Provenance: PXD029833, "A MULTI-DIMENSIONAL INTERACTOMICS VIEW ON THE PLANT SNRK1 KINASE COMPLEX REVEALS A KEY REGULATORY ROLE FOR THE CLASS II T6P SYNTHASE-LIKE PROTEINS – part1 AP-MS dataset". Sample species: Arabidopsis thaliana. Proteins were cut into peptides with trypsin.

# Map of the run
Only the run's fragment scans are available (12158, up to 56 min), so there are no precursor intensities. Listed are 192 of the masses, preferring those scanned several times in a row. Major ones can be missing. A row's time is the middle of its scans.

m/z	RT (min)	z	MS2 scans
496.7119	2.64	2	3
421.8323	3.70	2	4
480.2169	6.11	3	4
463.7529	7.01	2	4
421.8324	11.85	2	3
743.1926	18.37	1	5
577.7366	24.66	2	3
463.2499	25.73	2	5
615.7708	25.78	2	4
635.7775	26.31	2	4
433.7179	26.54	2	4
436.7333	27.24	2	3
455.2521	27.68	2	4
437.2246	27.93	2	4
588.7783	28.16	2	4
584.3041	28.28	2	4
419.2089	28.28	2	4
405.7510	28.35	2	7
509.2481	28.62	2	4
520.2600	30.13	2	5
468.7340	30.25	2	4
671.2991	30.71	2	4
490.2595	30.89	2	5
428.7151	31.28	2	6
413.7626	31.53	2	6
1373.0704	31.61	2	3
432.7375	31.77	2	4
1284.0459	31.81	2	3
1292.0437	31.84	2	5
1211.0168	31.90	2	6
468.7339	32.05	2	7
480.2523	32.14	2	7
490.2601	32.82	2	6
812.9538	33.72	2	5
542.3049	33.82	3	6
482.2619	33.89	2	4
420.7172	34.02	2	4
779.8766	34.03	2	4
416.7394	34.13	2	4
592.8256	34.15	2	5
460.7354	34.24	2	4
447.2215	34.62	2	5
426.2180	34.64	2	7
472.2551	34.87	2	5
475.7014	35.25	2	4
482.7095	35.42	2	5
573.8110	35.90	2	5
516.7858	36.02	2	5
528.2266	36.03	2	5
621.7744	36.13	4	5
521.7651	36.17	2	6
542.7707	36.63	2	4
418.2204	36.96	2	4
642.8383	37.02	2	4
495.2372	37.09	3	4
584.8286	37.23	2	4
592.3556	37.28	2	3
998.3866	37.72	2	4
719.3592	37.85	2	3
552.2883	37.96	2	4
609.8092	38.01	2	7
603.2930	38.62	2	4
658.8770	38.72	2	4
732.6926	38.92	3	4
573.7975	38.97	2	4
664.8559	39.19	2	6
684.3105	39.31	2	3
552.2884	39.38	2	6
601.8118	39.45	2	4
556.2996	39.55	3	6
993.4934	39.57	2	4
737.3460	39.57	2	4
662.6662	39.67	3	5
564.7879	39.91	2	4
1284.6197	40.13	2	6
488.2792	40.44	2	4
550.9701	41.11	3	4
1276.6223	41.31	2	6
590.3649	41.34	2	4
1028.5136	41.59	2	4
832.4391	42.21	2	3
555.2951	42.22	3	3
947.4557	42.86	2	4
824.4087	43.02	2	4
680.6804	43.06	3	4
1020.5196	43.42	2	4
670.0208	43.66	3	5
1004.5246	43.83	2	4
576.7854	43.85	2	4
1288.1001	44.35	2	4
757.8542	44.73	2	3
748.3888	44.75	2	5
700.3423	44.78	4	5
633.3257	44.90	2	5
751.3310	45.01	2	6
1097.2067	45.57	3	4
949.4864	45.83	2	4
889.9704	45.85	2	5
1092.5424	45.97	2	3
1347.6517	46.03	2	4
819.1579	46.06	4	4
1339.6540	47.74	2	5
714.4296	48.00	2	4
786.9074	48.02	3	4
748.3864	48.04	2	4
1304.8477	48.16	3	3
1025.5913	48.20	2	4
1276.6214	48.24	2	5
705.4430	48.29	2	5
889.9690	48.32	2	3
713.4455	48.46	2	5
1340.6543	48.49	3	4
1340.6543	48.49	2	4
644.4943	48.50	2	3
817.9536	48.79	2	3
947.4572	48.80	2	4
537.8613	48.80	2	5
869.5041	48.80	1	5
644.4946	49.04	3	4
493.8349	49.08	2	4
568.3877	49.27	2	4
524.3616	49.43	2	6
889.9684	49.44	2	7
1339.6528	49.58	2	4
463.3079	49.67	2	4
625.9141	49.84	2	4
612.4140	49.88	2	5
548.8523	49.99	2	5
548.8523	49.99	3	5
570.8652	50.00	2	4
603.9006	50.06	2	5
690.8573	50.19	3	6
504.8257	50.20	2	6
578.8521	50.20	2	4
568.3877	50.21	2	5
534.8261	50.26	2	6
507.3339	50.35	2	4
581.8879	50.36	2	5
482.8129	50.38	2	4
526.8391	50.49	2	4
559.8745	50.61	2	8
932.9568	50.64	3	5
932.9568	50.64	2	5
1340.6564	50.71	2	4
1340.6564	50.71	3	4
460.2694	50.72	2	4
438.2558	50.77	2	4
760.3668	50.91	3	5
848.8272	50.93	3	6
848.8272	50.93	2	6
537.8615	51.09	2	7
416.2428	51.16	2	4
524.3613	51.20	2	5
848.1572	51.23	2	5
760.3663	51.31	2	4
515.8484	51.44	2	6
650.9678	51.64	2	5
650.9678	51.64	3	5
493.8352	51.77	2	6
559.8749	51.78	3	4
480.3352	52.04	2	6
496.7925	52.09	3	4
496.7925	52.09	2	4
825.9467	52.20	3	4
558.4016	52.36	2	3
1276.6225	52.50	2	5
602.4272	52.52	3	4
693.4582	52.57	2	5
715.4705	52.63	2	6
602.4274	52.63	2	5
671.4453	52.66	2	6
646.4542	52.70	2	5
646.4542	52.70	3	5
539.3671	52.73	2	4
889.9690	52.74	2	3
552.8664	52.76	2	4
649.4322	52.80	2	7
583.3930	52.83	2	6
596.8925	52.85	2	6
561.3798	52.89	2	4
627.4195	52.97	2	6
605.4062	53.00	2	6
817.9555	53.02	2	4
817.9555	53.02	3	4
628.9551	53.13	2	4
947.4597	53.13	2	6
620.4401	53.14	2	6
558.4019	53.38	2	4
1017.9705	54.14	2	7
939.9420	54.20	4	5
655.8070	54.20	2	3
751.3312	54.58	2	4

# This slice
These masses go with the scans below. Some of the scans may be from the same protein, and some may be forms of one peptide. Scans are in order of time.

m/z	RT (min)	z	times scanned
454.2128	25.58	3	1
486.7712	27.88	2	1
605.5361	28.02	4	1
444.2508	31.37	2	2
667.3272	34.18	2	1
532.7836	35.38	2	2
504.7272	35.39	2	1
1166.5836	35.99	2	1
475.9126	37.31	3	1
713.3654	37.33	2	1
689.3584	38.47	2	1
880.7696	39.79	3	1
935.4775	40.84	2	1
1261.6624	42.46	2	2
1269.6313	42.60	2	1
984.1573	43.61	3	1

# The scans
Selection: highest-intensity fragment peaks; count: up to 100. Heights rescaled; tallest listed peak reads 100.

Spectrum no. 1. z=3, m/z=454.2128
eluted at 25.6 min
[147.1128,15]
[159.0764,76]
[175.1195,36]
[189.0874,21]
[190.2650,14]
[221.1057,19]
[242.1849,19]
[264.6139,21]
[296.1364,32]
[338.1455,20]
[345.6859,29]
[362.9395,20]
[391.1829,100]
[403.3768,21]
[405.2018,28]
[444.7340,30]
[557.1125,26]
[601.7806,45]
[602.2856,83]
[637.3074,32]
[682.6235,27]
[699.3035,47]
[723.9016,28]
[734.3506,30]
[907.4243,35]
Matches: {"SASAHHEHIKDE": "strong"}
Protein: Universal stress protein PHOS32 (PHOS32, Q8VYN9)
Fragment assignments: b2 159.08; b6^2 296.14; y3 391.18; y10^2 601.78; y11^2 637.31; y7 907.42

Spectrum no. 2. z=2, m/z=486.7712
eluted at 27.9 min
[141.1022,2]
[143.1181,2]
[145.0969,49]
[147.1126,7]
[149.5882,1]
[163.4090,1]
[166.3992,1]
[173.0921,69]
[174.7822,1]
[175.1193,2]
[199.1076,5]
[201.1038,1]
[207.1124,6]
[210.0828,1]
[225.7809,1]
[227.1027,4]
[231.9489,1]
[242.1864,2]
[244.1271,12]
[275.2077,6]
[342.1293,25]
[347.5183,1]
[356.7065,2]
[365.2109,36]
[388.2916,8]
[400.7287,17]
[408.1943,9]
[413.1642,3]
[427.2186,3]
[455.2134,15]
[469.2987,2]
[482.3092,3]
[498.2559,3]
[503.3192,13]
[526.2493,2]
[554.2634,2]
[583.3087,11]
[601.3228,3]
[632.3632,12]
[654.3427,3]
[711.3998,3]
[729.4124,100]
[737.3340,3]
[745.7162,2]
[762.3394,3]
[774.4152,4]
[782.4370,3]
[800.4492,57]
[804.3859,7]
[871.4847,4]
Matches: {"TAAPEDLKK": "very strong"}
Protein: Chaperone protein dnaJ 2 (ATJ2, P42825)
Fragment assignments: a2 145.10; y1 147.11; b2 173.09; int PE-CO 199.11; int PE 227.10; int LK 242.19; b3 244.13; y2 275.21; int PED 342.13; y6^2 365.21; y3 388.29; y7^2 400.73; int APED 413.16; int PEDL 455.21; y4 503.32; int PEDLK 583.31; y5 632.36; y6-H2O 711.40; y6 729.41; y7-H2O 782.44; y7 800.45; y8 871.48

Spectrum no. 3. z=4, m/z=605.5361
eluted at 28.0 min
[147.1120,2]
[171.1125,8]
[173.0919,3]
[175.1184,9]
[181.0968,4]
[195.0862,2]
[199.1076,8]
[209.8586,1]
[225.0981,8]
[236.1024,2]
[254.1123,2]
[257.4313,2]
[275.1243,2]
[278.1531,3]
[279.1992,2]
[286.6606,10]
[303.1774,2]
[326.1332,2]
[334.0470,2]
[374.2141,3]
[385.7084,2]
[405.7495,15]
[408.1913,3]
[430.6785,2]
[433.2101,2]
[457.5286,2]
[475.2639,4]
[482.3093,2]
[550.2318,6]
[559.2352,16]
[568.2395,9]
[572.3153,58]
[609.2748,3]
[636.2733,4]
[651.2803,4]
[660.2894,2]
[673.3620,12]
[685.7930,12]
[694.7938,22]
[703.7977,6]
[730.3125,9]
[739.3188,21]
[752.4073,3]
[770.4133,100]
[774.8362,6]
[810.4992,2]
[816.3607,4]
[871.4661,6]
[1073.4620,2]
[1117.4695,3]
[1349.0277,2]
Matches: {"HSHHHHSSSTPSSAATPTPTAGAR": "very strong"}
Protein: Universal stress protein PHOS32 (PHOS32, Q8VYN9)
Fragment assignments: int TP-CO 171.11; int AT 173.09; y1 175.12; int TP-H2O 181.10; int TP 199.11; b2 225.10; int HH 275.12; y6^2 286.66; y3 303.18; y4 374.21; y8^2 385.71; y5 475.26; b10-H2O^2 559.24; b10^2 568.24; y6 572.32; b5 636.27; b12-H2O^2 651.28; b12^2 660.29; y7 673.36; b13-H2O^2 694.79; b13^2 703.80; b14-H2O^2 730.31; b14^2 739.32; y8-H2O 752.41; y8 770.41; b15^2 774.84; b16-H2O^2 816.36; y9 871.47; b10-H2O 1117.47

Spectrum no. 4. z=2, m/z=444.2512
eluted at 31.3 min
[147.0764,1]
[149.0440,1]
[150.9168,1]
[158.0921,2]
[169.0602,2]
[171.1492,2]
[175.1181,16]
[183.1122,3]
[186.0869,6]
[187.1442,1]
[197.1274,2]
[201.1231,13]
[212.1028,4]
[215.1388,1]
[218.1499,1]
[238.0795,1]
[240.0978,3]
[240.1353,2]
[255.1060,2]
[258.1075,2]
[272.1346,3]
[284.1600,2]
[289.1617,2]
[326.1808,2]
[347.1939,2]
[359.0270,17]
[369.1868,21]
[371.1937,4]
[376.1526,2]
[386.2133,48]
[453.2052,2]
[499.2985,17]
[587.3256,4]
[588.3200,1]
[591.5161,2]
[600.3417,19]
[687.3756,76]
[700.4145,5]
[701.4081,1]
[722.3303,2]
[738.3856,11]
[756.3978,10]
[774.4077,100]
Matches: {"ISSTLPNR": "very strong"}
Protein: DUF7725 domain-containing protein (At5g53620, A0A178UAS7)
Fragment assignments: y1-NH3 158.09; y1 175.12; b2-H2O 183.11; int TL-CO 187.14; int TL-H2O 197.13; b2 201.12; int PN 212.10; int TL 215.14; y2-NH3 272.13; y2 289.16; y3-NH3 369.19; b4-H2O 371.19; y3 386.21; y4 499.30; y5 600.34; y6 687.38; y7-H2O 756.40; y7 774.41

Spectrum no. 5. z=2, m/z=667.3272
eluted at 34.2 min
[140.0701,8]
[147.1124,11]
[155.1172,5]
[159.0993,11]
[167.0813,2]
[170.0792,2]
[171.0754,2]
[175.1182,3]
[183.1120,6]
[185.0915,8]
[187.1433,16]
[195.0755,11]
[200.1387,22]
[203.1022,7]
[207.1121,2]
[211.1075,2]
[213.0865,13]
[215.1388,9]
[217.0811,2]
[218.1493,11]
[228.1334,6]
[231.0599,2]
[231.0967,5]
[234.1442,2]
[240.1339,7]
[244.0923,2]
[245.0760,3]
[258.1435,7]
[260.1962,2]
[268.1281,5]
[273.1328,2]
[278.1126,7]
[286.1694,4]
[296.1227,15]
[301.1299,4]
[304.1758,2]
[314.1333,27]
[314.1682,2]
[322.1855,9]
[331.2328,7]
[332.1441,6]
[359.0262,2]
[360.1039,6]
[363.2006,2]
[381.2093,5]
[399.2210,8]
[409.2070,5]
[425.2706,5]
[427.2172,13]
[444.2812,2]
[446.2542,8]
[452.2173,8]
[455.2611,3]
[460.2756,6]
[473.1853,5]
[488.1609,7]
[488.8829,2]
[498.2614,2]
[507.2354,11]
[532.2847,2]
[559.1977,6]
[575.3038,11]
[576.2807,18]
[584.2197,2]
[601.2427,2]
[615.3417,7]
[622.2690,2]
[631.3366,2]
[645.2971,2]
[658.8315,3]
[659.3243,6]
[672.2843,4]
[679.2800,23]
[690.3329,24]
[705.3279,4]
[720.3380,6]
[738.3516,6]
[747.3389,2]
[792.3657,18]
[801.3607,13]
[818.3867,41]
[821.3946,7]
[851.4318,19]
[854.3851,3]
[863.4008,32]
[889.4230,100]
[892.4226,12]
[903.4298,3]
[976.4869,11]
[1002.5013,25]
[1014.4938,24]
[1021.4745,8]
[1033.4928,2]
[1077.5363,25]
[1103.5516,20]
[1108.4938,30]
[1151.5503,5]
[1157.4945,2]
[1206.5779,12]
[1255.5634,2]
Matches: {"ETTLAQDDEIAK": "very strong"}
Protein: Probable splicing factor 3A subunit 1 (At1g14650, Q8RXF1)
Fragment assignments: y1 147.11; y2-H2O 200.14; a2 203.10; b2-H2O 213.09; y2 218.15; b2 231.10; b3-H2O 314.13; int EIA 314.17; y3 331.23; b3 332.14; int DDE 360.10; b4-H2O 427.22; y4 460.28; int DDEI 473.19; int QDDE 488.16; y5 575.30; y6 690.33; y7-NH3 801.36; y7 818.39; y8 889.42; y9 1002.50; y10 1103.55

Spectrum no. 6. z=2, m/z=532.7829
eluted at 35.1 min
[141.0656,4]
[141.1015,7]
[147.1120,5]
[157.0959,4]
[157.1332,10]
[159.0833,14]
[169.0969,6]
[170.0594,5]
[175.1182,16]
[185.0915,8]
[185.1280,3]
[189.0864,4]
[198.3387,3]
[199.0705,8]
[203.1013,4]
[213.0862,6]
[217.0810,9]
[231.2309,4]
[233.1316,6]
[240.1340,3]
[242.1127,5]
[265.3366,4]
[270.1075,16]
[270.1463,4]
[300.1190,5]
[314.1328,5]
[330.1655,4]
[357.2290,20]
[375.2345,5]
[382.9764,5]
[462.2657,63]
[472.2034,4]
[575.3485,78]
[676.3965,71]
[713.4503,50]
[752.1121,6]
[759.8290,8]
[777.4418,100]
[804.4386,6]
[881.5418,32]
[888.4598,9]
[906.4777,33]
Matches: {"ASETTLSSLR": "very strong"}
Protein: Transcription factor LUX (LUX, Q9SNB4)
Fragment assignments: b2-H2O 141.07; y1 175.12; int TT-H2O 185.09; int SE-CO 189.09; int SE-H2O 199.07; int TT 203.10; int SE 217.08; b3-H2O 270.11; y3 375.23; y4 462.27; b5-H2O 472.20; y5 575.35; y6 676.40; y7 777.44; y8 906.48

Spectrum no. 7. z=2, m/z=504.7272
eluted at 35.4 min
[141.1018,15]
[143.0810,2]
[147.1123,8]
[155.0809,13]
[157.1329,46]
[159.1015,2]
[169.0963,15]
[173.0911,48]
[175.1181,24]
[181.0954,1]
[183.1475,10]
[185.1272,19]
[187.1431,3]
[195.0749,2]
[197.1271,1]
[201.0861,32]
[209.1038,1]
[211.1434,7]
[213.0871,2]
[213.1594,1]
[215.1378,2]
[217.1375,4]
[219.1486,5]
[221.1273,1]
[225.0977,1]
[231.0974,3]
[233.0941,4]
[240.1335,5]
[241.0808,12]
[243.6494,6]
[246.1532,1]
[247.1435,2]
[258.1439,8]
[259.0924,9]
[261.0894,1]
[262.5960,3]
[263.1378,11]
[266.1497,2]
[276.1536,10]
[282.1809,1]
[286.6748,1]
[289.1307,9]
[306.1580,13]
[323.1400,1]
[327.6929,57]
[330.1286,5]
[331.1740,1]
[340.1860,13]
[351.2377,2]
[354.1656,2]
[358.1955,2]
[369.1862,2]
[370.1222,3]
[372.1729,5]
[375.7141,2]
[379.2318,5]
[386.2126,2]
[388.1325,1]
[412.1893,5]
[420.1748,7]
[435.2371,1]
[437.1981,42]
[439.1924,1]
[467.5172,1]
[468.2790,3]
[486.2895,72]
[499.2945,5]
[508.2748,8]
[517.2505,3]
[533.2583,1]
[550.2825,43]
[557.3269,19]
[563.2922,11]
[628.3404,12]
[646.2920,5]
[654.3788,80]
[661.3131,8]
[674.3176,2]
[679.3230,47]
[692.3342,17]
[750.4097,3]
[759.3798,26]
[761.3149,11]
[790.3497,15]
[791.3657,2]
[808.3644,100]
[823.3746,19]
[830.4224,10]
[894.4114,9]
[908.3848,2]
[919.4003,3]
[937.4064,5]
Matches: {"AEEEIMMR": "very strong"}
Protein: Protein FLX-like 1 (FLXL1, Q93V84)
Fragment assignments: a2 173.09; y1 175.12; b2 201.09; y2-NH3 289.13; y2 306.16; b3 330.13; int EEI-H2O 354.17; int EEE-H2O 370.12; int EEI 372.17; int EEE 388.13; y3-NH3 420.17; y3 437.20; y4-NH3 533.26; y4 550.28; y5-H2O 661.31; y5 679.32; y6-H2O 790.35; y6 808.36; y7-H2O 919.40; y7 937.41

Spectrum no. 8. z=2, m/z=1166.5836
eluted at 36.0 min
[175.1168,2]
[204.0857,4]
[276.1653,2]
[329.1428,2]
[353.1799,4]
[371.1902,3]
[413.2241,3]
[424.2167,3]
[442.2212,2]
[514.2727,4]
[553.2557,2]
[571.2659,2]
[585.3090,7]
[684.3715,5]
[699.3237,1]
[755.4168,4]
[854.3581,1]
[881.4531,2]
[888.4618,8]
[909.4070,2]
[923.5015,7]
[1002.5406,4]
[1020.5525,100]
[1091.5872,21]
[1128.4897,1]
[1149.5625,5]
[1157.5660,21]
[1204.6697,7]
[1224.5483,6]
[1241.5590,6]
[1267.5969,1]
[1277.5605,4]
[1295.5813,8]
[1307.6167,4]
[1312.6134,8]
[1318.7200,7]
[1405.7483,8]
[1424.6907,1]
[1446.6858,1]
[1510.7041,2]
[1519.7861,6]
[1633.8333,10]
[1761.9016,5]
Matches: {"ELQAEQNNSNLAPPAAVATHTR": "very strong"}
Protein: Probable splicing factor 3A subunit 1 (At1g14650, Q8RXF1)
Fragment assignments: y1 175.12; y2 276.17; int QAE 329.14; b3-H2O 353.18; b3 371.19; y3 413.22; b4-H2O 424.22; b4 442.22; y4 514.27; b5-H2O 553.26; b5 571.27; y5 585.31; y6 684.37; b6 699.32; y7 755.42; y17^2 881.45; b8-H2O 909.41; y9 923.50; y10-H2O 1002.54; y10 1020.55; y11 1091.59; b10 1128.49; precursor-H2O^2 1157.57; y12 1204.67; b11-NH3 1224.55; b11 1241.56; b12-NH3 1295.58; b12 1312.61; y13 1318.72; y14 1405.75; y15 1519.79; y16 1633.83; y17 1761.90

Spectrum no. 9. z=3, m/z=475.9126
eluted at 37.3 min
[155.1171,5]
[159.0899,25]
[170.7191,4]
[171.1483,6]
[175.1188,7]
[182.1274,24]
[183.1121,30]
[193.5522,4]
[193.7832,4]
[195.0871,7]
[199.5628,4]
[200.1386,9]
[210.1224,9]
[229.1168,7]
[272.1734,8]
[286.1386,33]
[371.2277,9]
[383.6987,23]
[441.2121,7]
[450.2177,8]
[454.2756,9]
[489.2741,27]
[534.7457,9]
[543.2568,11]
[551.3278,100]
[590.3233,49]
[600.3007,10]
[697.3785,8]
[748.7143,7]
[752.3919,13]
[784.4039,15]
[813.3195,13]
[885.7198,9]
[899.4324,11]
Matches: {"QVIWDGHTGSIGR": "very strong"}
Protein: Probable splicing factor 3A subunit 1 (At1g14650, Q8RXF1)
Fragment assignments: immonium W 159.09; y1 175.12; a2 200.14; b2-H2O 210.12; y8-H2O^2 383.70; y9-H2O^2 441.21; y9^2 450.22; y5 489.27; y10-NH3^2 534.75; y10^2 543.26; y6 590.32; y8 784.40; y9 899.43

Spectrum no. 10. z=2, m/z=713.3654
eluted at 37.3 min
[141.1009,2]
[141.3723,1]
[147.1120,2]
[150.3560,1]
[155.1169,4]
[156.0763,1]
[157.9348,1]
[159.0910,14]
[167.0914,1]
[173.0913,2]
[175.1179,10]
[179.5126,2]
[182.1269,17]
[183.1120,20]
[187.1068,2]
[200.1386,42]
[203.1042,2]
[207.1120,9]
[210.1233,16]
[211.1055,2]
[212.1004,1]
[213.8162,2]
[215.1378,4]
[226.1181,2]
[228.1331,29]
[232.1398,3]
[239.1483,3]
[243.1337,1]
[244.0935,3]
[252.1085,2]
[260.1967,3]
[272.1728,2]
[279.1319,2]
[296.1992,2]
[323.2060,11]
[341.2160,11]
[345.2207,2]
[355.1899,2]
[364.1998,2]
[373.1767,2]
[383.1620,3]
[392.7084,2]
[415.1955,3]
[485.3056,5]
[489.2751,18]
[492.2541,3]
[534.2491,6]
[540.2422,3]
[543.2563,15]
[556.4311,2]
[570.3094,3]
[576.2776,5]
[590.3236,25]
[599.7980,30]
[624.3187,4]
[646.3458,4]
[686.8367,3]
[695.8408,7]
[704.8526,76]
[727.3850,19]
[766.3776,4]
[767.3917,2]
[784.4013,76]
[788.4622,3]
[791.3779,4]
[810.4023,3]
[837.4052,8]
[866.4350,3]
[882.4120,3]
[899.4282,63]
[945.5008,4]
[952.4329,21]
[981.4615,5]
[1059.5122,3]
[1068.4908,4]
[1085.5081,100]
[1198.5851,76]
The same neutral mass as scan 9, in a different charge state and at about the same time. The peaks in common include that scan's y1, y5, y6, y8, y9 and y10^2.
Matches: {"QVIWDGHTGSIGR": "very strong"}
Protein: Probable splicing factor 3A subunit 1 (At1g14650, Q8RXF1)
Fragment assignments: immonium W 159.09; y1 175.12; a2 200.14; b2-H2O 210.12; b2-NH3 211.11; b2 228.13; y2 232.14; b3-H2O 323.21; b3 341.22; y3 345.22; y7-H2O^2 355.19; int HTGS 383.16; y8^2 392.71; int IWD 415.20; y5 489.28; y10-H2O^2 534.25; y10^2 543.26; y6 590.32; y11^2 599.80; precursor-NH3^2 704.85; y7 727.39; y8 784.40; y9 899.43; y10 1085.51; y11 1198.59

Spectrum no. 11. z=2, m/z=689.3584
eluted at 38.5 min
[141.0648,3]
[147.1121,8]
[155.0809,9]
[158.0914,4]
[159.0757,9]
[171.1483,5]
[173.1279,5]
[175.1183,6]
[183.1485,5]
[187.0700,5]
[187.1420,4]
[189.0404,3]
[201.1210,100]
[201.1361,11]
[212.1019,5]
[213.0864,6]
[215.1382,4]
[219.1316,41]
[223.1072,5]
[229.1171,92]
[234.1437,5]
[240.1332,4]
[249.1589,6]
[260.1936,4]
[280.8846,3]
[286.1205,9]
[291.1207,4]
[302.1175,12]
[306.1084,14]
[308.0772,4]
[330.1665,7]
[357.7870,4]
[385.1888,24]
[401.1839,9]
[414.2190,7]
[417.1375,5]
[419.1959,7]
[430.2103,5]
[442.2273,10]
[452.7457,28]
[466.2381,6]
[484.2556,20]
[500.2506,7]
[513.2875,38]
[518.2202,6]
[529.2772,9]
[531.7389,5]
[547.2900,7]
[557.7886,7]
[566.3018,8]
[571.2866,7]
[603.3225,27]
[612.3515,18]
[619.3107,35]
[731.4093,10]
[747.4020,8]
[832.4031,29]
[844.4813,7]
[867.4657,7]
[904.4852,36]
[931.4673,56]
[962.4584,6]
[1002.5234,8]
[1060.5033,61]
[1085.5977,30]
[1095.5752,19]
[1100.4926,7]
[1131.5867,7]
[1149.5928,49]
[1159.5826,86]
Matches: {"VETGMIKPGM(+15.99)VVT": "weak", "VETGM(+15.99)IKPGMVVT": "weak", "VETGMIKP(+15.99)GMVVT": "very weak"}
Protein: Elongation factor 1-alpha 1 (A1, P0DH99)
Fragment assignments, taking the likeliest candidate: int TG-H2O 141.06; int PG 155.08; int TG 159.08; a2 201.12; y2 219.13; b2 229.12; int PGM(+15.99) 302.12; b3 330.17; int PGM(+15.99)V 401.18; int KPGM(+15.99) 430.21; int PGM(+15.99)VV 500.25; b5 518.22; y11-H2O^2 566.30; b11-H2O^2 571.29; y6 619.31; y7 747.40; b10 1060.50; y11-CH4SO 1085.60; b11-CH4SO 1095.58; y11-H2O 1131.59; y11 1149.59; b11 1159.58

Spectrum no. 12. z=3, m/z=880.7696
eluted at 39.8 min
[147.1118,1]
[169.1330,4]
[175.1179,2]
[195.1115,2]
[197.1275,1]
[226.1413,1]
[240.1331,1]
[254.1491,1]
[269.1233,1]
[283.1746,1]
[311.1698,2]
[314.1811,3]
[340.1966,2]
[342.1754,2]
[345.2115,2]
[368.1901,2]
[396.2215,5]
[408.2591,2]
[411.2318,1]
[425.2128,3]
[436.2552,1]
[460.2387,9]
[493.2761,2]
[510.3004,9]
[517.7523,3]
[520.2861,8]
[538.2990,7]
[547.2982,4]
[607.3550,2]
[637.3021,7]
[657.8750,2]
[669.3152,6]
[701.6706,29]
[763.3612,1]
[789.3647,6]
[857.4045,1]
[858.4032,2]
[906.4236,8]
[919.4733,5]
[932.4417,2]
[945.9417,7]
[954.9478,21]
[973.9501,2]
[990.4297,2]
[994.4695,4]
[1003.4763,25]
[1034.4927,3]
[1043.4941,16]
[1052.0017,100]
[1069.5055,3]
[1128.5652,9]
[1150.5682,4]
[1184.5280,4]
Matches: {"GLGGGPVPPPPHPSMIDDSREPQFR": "strong"}
Protein: Protein FLX-like 1 (FLXL1, Q93V84)
Fragment assignments: int PV-CO 169.13; y1 175.12; int PP 195.11; int PV 197.13; int GPV 254.15; int GGGP 269.12; int GGPV 311.17; a5 314.18; b5 342.18; y7^2 460.24; a7 510.30; y8^2 517.75; b7-H2O 520.29; b7 538.30; y4 547.30; y13^2 789.36; y15^2 906.42; y7 919.47; y16-H2O^2 945.94; y16^2 954.95; y17-H2O^2 994.47; y17^2 1003.48; y8 1034.49; y18-NH3^2 1043.49; y18^2 1052.00

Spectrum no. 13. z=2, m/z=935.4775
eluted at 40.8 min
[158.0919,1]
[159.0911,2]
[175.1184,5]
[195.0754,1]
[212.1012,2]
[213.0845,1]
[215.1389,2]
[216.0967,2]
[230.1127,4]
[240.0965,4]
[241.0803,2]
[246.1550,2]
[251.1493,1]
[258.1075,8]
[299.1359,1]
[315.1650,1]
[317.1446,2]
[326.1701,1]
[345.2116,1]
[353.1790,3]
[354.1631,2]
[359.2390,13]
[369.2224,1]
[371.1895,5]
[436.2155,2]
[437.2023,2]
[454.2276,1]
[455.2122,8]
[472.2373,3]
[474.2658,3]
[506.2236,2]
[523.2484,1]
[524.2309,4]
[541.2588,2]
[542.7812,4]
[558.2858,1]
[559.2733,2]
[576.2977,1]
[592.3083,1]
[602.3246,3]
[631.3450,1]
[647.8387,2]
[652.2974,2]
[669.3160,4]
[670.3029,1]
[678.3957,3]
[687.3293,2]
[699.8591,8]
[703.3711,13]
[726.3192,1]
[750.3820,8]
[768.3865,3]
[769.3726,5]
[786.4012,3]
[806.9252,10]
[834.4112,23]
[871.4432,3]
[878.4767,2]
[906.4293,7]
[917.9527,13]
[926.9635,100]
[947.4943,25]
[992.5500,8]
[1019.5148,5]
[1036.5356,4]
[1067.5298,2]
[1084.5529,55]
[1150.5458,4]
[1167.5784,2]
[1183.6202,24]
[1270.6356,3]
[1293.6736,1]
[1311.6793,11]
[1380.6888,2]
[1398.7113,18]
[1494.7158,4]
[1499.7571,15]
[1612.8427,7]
Matches: {"QELTSQVHLMTQDLAR": "very strong"}
Protein: Protein FLX-like 1 (FLXL1, Q93V84)
Fragment assignments: y1-NH3 158.09; y1 175.12; int LT 215.14; int SQ 216.10; a2 230.11; b2-H2O 240.10; b2-NH3 241.08; y2 246.16; int HL 251.15; b2 258.11; int TSQ-H2O 299.14; int SQV 315.17; int TSQ 317.14; b3-H2O 353.18; b3-NH3 354.16; y3 359.24; b3 371.19; b4-H2O 454.23; b4-NH3 455.21; b4 472.24; y4 474.27; b5-H2O 541.26; y9^2 542.78; b5 559.27; y10^2 592.31; y5 602.32; b6-H2O 669.32; b6-NH3 670.30; b6 687.33; y12^2 699.86; y6 703.37; y13^2 750.38; b7-H2O 768.39; b7-NH3 769.37; b7 786.40; y14^2 806.93; y7 834.41; y15^2 871.44; b8-NH3 906.43; precursor-NH3^2 926.96; y8 947.49; b9-NH3 1019.51; b9 1036.54; y9-NH3 1067.53; y9 1084.55; b10-NH3 1150.55; b10 1167.58; y10 1183.62; y11-H2O 1293.67; y11 1311.68; y12-H2O 1380.69; y12 1398.71; y13 1499.76; y14 1612.84

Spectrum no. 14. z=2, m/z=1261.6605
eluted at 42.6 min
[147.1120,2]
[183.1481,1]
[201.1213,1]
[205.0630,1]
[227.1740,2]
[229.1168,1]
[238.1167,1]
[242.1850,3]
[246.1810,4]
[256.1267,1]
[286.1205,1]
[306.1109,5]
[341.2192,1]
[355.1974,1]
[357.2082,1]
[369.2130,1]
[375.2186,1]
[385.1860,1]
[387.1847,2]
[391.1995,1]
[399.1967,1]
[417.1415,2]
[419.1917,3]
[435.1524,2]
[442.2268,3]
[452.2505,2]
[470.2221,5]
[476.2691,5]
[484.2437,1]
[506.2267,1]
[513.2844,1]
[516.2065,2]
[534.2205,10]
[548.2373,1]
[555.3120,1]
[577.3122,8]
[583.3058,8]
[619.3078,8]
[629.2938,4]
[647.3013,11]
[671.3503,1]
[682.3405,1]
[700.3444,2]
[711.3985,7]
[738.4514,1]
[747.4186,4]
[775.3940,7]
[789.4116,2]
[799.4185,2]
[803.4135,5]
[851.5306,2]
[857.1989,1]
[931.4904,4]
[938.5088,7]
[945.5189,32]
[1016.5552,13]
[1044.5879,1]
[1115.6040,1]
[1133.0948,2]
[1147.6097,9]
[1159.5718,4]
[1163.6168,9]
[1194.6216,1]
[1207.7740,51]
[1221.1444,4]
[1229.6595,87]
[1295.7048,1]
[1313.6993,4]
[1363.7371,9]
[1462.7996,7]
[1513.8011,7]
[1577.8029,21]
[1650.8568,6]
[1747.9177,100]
Matches: {"VETGM(+15.99)IKPGMVVTFAPTGLTTEVK": "very strong"}
Protein: Elongation factor 1-alpha 1 (A1, P0DH99)
Fragment assignments: y1 147.11; a2 201.12; int GM(+15.99) 205.06; b2 229.12; int PTG-H2O 238.12; int IK 242.19; y2 246.18; int PTG 256.13; int PGM 286.12; int TGM(+15.99) 306.11; y3-H2O 357.21; int PTGL 369.21; y3 375.22; int PGMV 385.19; b4 387.18; int TGM(+15.99)I 419.19; int ETGM(+15.99) 435.15; b5-CH4SO 470.22; y4 476.27; a5 506.23; b5-H2O 516.21; b5 534.22; y5 577.31; b6-CH4SO 583.31; a6 619.31; b6-H2O 629.29; b6 647.30; b13-H2O^2 671.35; b7-CH4SO 711.40; y7 747.42; b7 775.39; b15^2 789.41; y18^2 938.51; y9 945.52; y10 1016.56; y22-CH4SO^2 1115.60; y22^2 1147.61; b11 1159.57; y11 1163.62; precursor-CH4SO^2 1229.66; y13 1363.74; y14 1462.80; b15-CH4SO 1513.80; b15 1577.80; y16 1650.86; y17 1747.92

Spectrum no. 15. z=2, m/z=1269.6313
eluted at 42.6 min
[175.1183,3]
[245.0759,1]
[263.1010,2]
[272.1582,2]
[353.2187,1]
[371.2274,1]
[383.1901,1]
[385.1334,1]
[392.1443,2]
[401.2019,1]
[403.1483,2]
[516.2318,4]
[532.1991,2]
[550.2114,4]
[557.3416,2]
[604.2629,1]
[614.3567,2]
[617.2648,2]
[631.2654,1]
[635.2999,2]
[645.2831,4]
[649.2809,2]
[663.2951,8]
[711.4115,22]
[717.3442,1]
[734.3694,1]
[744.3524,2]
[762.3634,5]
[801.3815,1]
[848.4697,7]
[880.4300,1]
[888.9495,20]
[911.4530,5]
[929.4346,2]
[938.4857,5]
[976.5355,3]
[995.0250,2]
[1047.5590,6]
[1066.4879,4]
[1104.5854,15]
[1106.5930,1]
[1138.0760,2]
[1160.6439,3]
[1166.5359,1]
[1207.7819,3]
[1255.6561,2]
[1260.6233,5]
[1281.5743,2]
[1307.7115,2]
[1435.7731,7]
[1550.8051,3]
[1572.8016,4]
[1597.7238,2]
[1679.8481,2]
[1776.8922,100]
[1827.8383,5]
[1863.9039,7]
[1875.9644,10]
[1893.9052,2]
Matches: {"FDESALVPEDQFLAQHPGPATIR": "very strong"}
Protein: Probable splicing factor 3A subunit 1 (At1g14650, Q8RXF1)
Fragment assignments: y1 175.12; int DE 245.08; b2 263.10; int SAL 272.16; int SALV 371.23; b3 392.14; int ESAL 401.20; b5-H2O 532.20; b5 550.21; y5 557.34; y6 614.36; a6 635.30; b6-H2O 645.28; b6 663.30; y7 711.41; a7 734.37; b7-H2O 744.35; b7 762.36; y8 848.47; y16-NH3^2 880.43; y16^2 888.95; y17^2 938.49; y9 976.54; y18^2 995.03; y10 1047.56; y11 1160.64; precursor-H2O^2 1260.62; y12 1307.71; y13 1435.77; y14 1550.81; y15 1679.85; y16 1776.89; b16 1827.84; y17 1875.96

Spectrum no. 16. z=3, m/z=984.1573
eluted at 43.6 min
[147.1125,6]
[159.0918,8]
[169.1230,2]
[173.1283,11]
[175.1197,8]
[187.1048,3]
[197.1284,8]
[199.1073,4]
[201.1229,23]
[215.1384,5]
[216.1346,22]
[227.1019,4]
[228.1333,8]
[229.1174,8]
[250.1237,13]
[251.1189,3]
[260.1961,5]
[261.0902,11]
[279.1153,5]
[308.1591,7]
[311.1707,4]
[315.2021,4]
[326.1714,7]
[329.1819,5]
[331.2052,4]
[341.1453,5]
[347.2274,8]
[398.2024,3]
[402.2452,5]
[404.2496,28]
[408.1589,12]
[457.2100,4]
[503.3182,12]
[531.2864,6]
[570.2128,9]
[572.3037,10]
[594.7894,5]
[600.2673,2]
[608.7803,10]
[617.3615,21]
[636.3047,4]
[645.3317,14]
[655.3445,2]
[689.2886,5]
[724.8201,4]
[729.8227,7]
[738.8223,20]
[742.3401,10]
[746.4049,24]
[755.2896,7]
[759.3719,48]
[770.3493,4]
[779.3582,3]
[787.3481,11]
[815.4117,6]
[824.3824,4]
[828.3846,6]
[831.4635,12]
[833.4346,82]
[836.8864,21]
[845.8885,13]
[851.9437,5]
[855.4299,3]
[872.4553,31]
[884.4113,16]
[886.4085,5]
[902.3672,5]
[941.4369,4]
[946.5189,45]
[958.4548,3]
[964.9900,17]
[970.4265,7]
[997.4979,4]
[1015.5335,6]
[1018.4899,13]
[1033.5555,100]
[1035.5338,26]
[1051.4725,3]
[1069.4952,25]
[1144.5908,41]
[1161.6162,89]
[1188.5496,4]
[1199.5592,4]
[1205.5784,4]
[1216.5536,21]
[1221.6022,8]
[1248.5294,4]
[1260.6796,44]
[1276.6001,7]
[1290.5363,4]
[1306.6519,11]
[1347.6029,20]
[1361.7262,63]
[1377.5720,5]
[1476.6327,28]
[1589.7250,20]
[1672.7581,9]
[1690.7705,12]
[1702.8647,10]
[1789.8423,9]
Matches: {"VSKPNENDGQFMEITVQSLSENVGSLK": "very strong"}
Protein: Probable splicing factor 3A subunit 1 (At1g14650, Q8RXF1)
Fragment assignments: y1 147.11; int TV-CO 173.13; b2 187.10; int IT-H2O 197.13; int TV 201.12; int IT 215.14; int SK 216.13; int VQ 228.13; int FM-CO 251.12; y2 260.20; int ME 261.09; int FM 279.12; int TVQ-H2O 311.17; b3 315.20; int TVQ 329.18; int PNE 341.15; y3 347.23; y4 404.25; int FME 408.16; y5 503.32; int PNEND 570.21; y11-H2O^2 572.30; b11-NH3^2 600.27; b11^2 608.78; y6 617.36; b6 655.34; b13-H2O^2 729.82; b13^2 738.82; y7 746.40; y8 833.43; b15-H2O^2 836.89; b15^2 845.89; b8 884.41; b16-H2O^2 886.41; b9 941.44; y9 946.52; y10-H2O 1015.53; y10 1033.56; b10-H2O 1051.47; b10 1069.50; y11-NH3 1144.59; y11 1161.62; b11 1216.55; y12 1260.68; b12 1347.60; y13 1361.73; b13 1476.63; b14 1589.73; b15-H2O 1672.76; b15 1690.77; b16 1789.84

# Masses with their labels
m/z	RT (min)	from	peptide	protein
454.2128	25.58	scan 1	SASAHHEHIKDE	PHOS32
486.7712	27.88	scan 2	TAAPEDLKK	ATJ2
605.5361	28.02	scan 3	HSHHHHSSSTPSSAATPTPTAGAR	PHOS32
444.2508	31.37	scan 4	ISSTLPNR	DUF7725 domain-containing protein (A0A178UAS7)
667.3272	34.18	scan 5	ETTLAQDDEIAK	At1g14650
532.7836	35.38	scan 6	ASETTLSSLR	LUX
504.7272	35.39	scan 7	AEEEIMMR	FLXL1
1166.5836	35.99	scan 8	ELQAEQNNSNLAPPAAVATHTR	At1g14650
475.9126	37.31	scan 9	QVIWDGHTGSIGR	At1g14650
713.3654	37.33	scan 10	QVIWDGHTGSIGR	At1g14650
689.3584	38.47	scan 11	VETGMIKPGM(+15.99)VVT (site uncertain)	A1
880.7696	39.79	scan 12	GLGGGPVPPPPHPSMIDDSREPQFR	FLXL1
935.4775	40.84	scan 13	QELTSQVHLMTQDLAR	FLXL1
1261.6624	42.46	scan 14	VETGM(+15.99)IKPGMVVTFAPTGLTTEVK	A1
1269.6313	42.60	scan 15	FDESALVPEDQFLAQHPGPATIR	At1g14650
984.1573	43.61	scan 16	VSKPNENDGQFMEITVQSLSENVGSLK	At1g14650

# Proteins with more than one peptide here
- Scans 1 and 3: 2 peptides of Universal stress protein PHOS32 (PHOS32, Q8VYN9). These scans cover residues 24-47 and 231-242 of its 242 residues.
- Scans 5, 8, 9, 10, 15 and 16: 5 peptides of Probable splicing factor 3A subunit 1 (At1g14650, Q8RXF1). These scans cover residues 36-57, 452-463, 501-513 and 684-733 of its 785 residues.
- Scans 7, 12 and 13: 3 peptides of Protein FLX-like 1 (FLXL1, Q93V84). These scans cover residues 33-57, 121-128 and 166-181 of its 331 residues.
- Scans 11 and 14: 2 peptides of Elongation factor 1-alpha 1 (A1, P0DH99). These scans cover residues 255-278 of its 449 residues.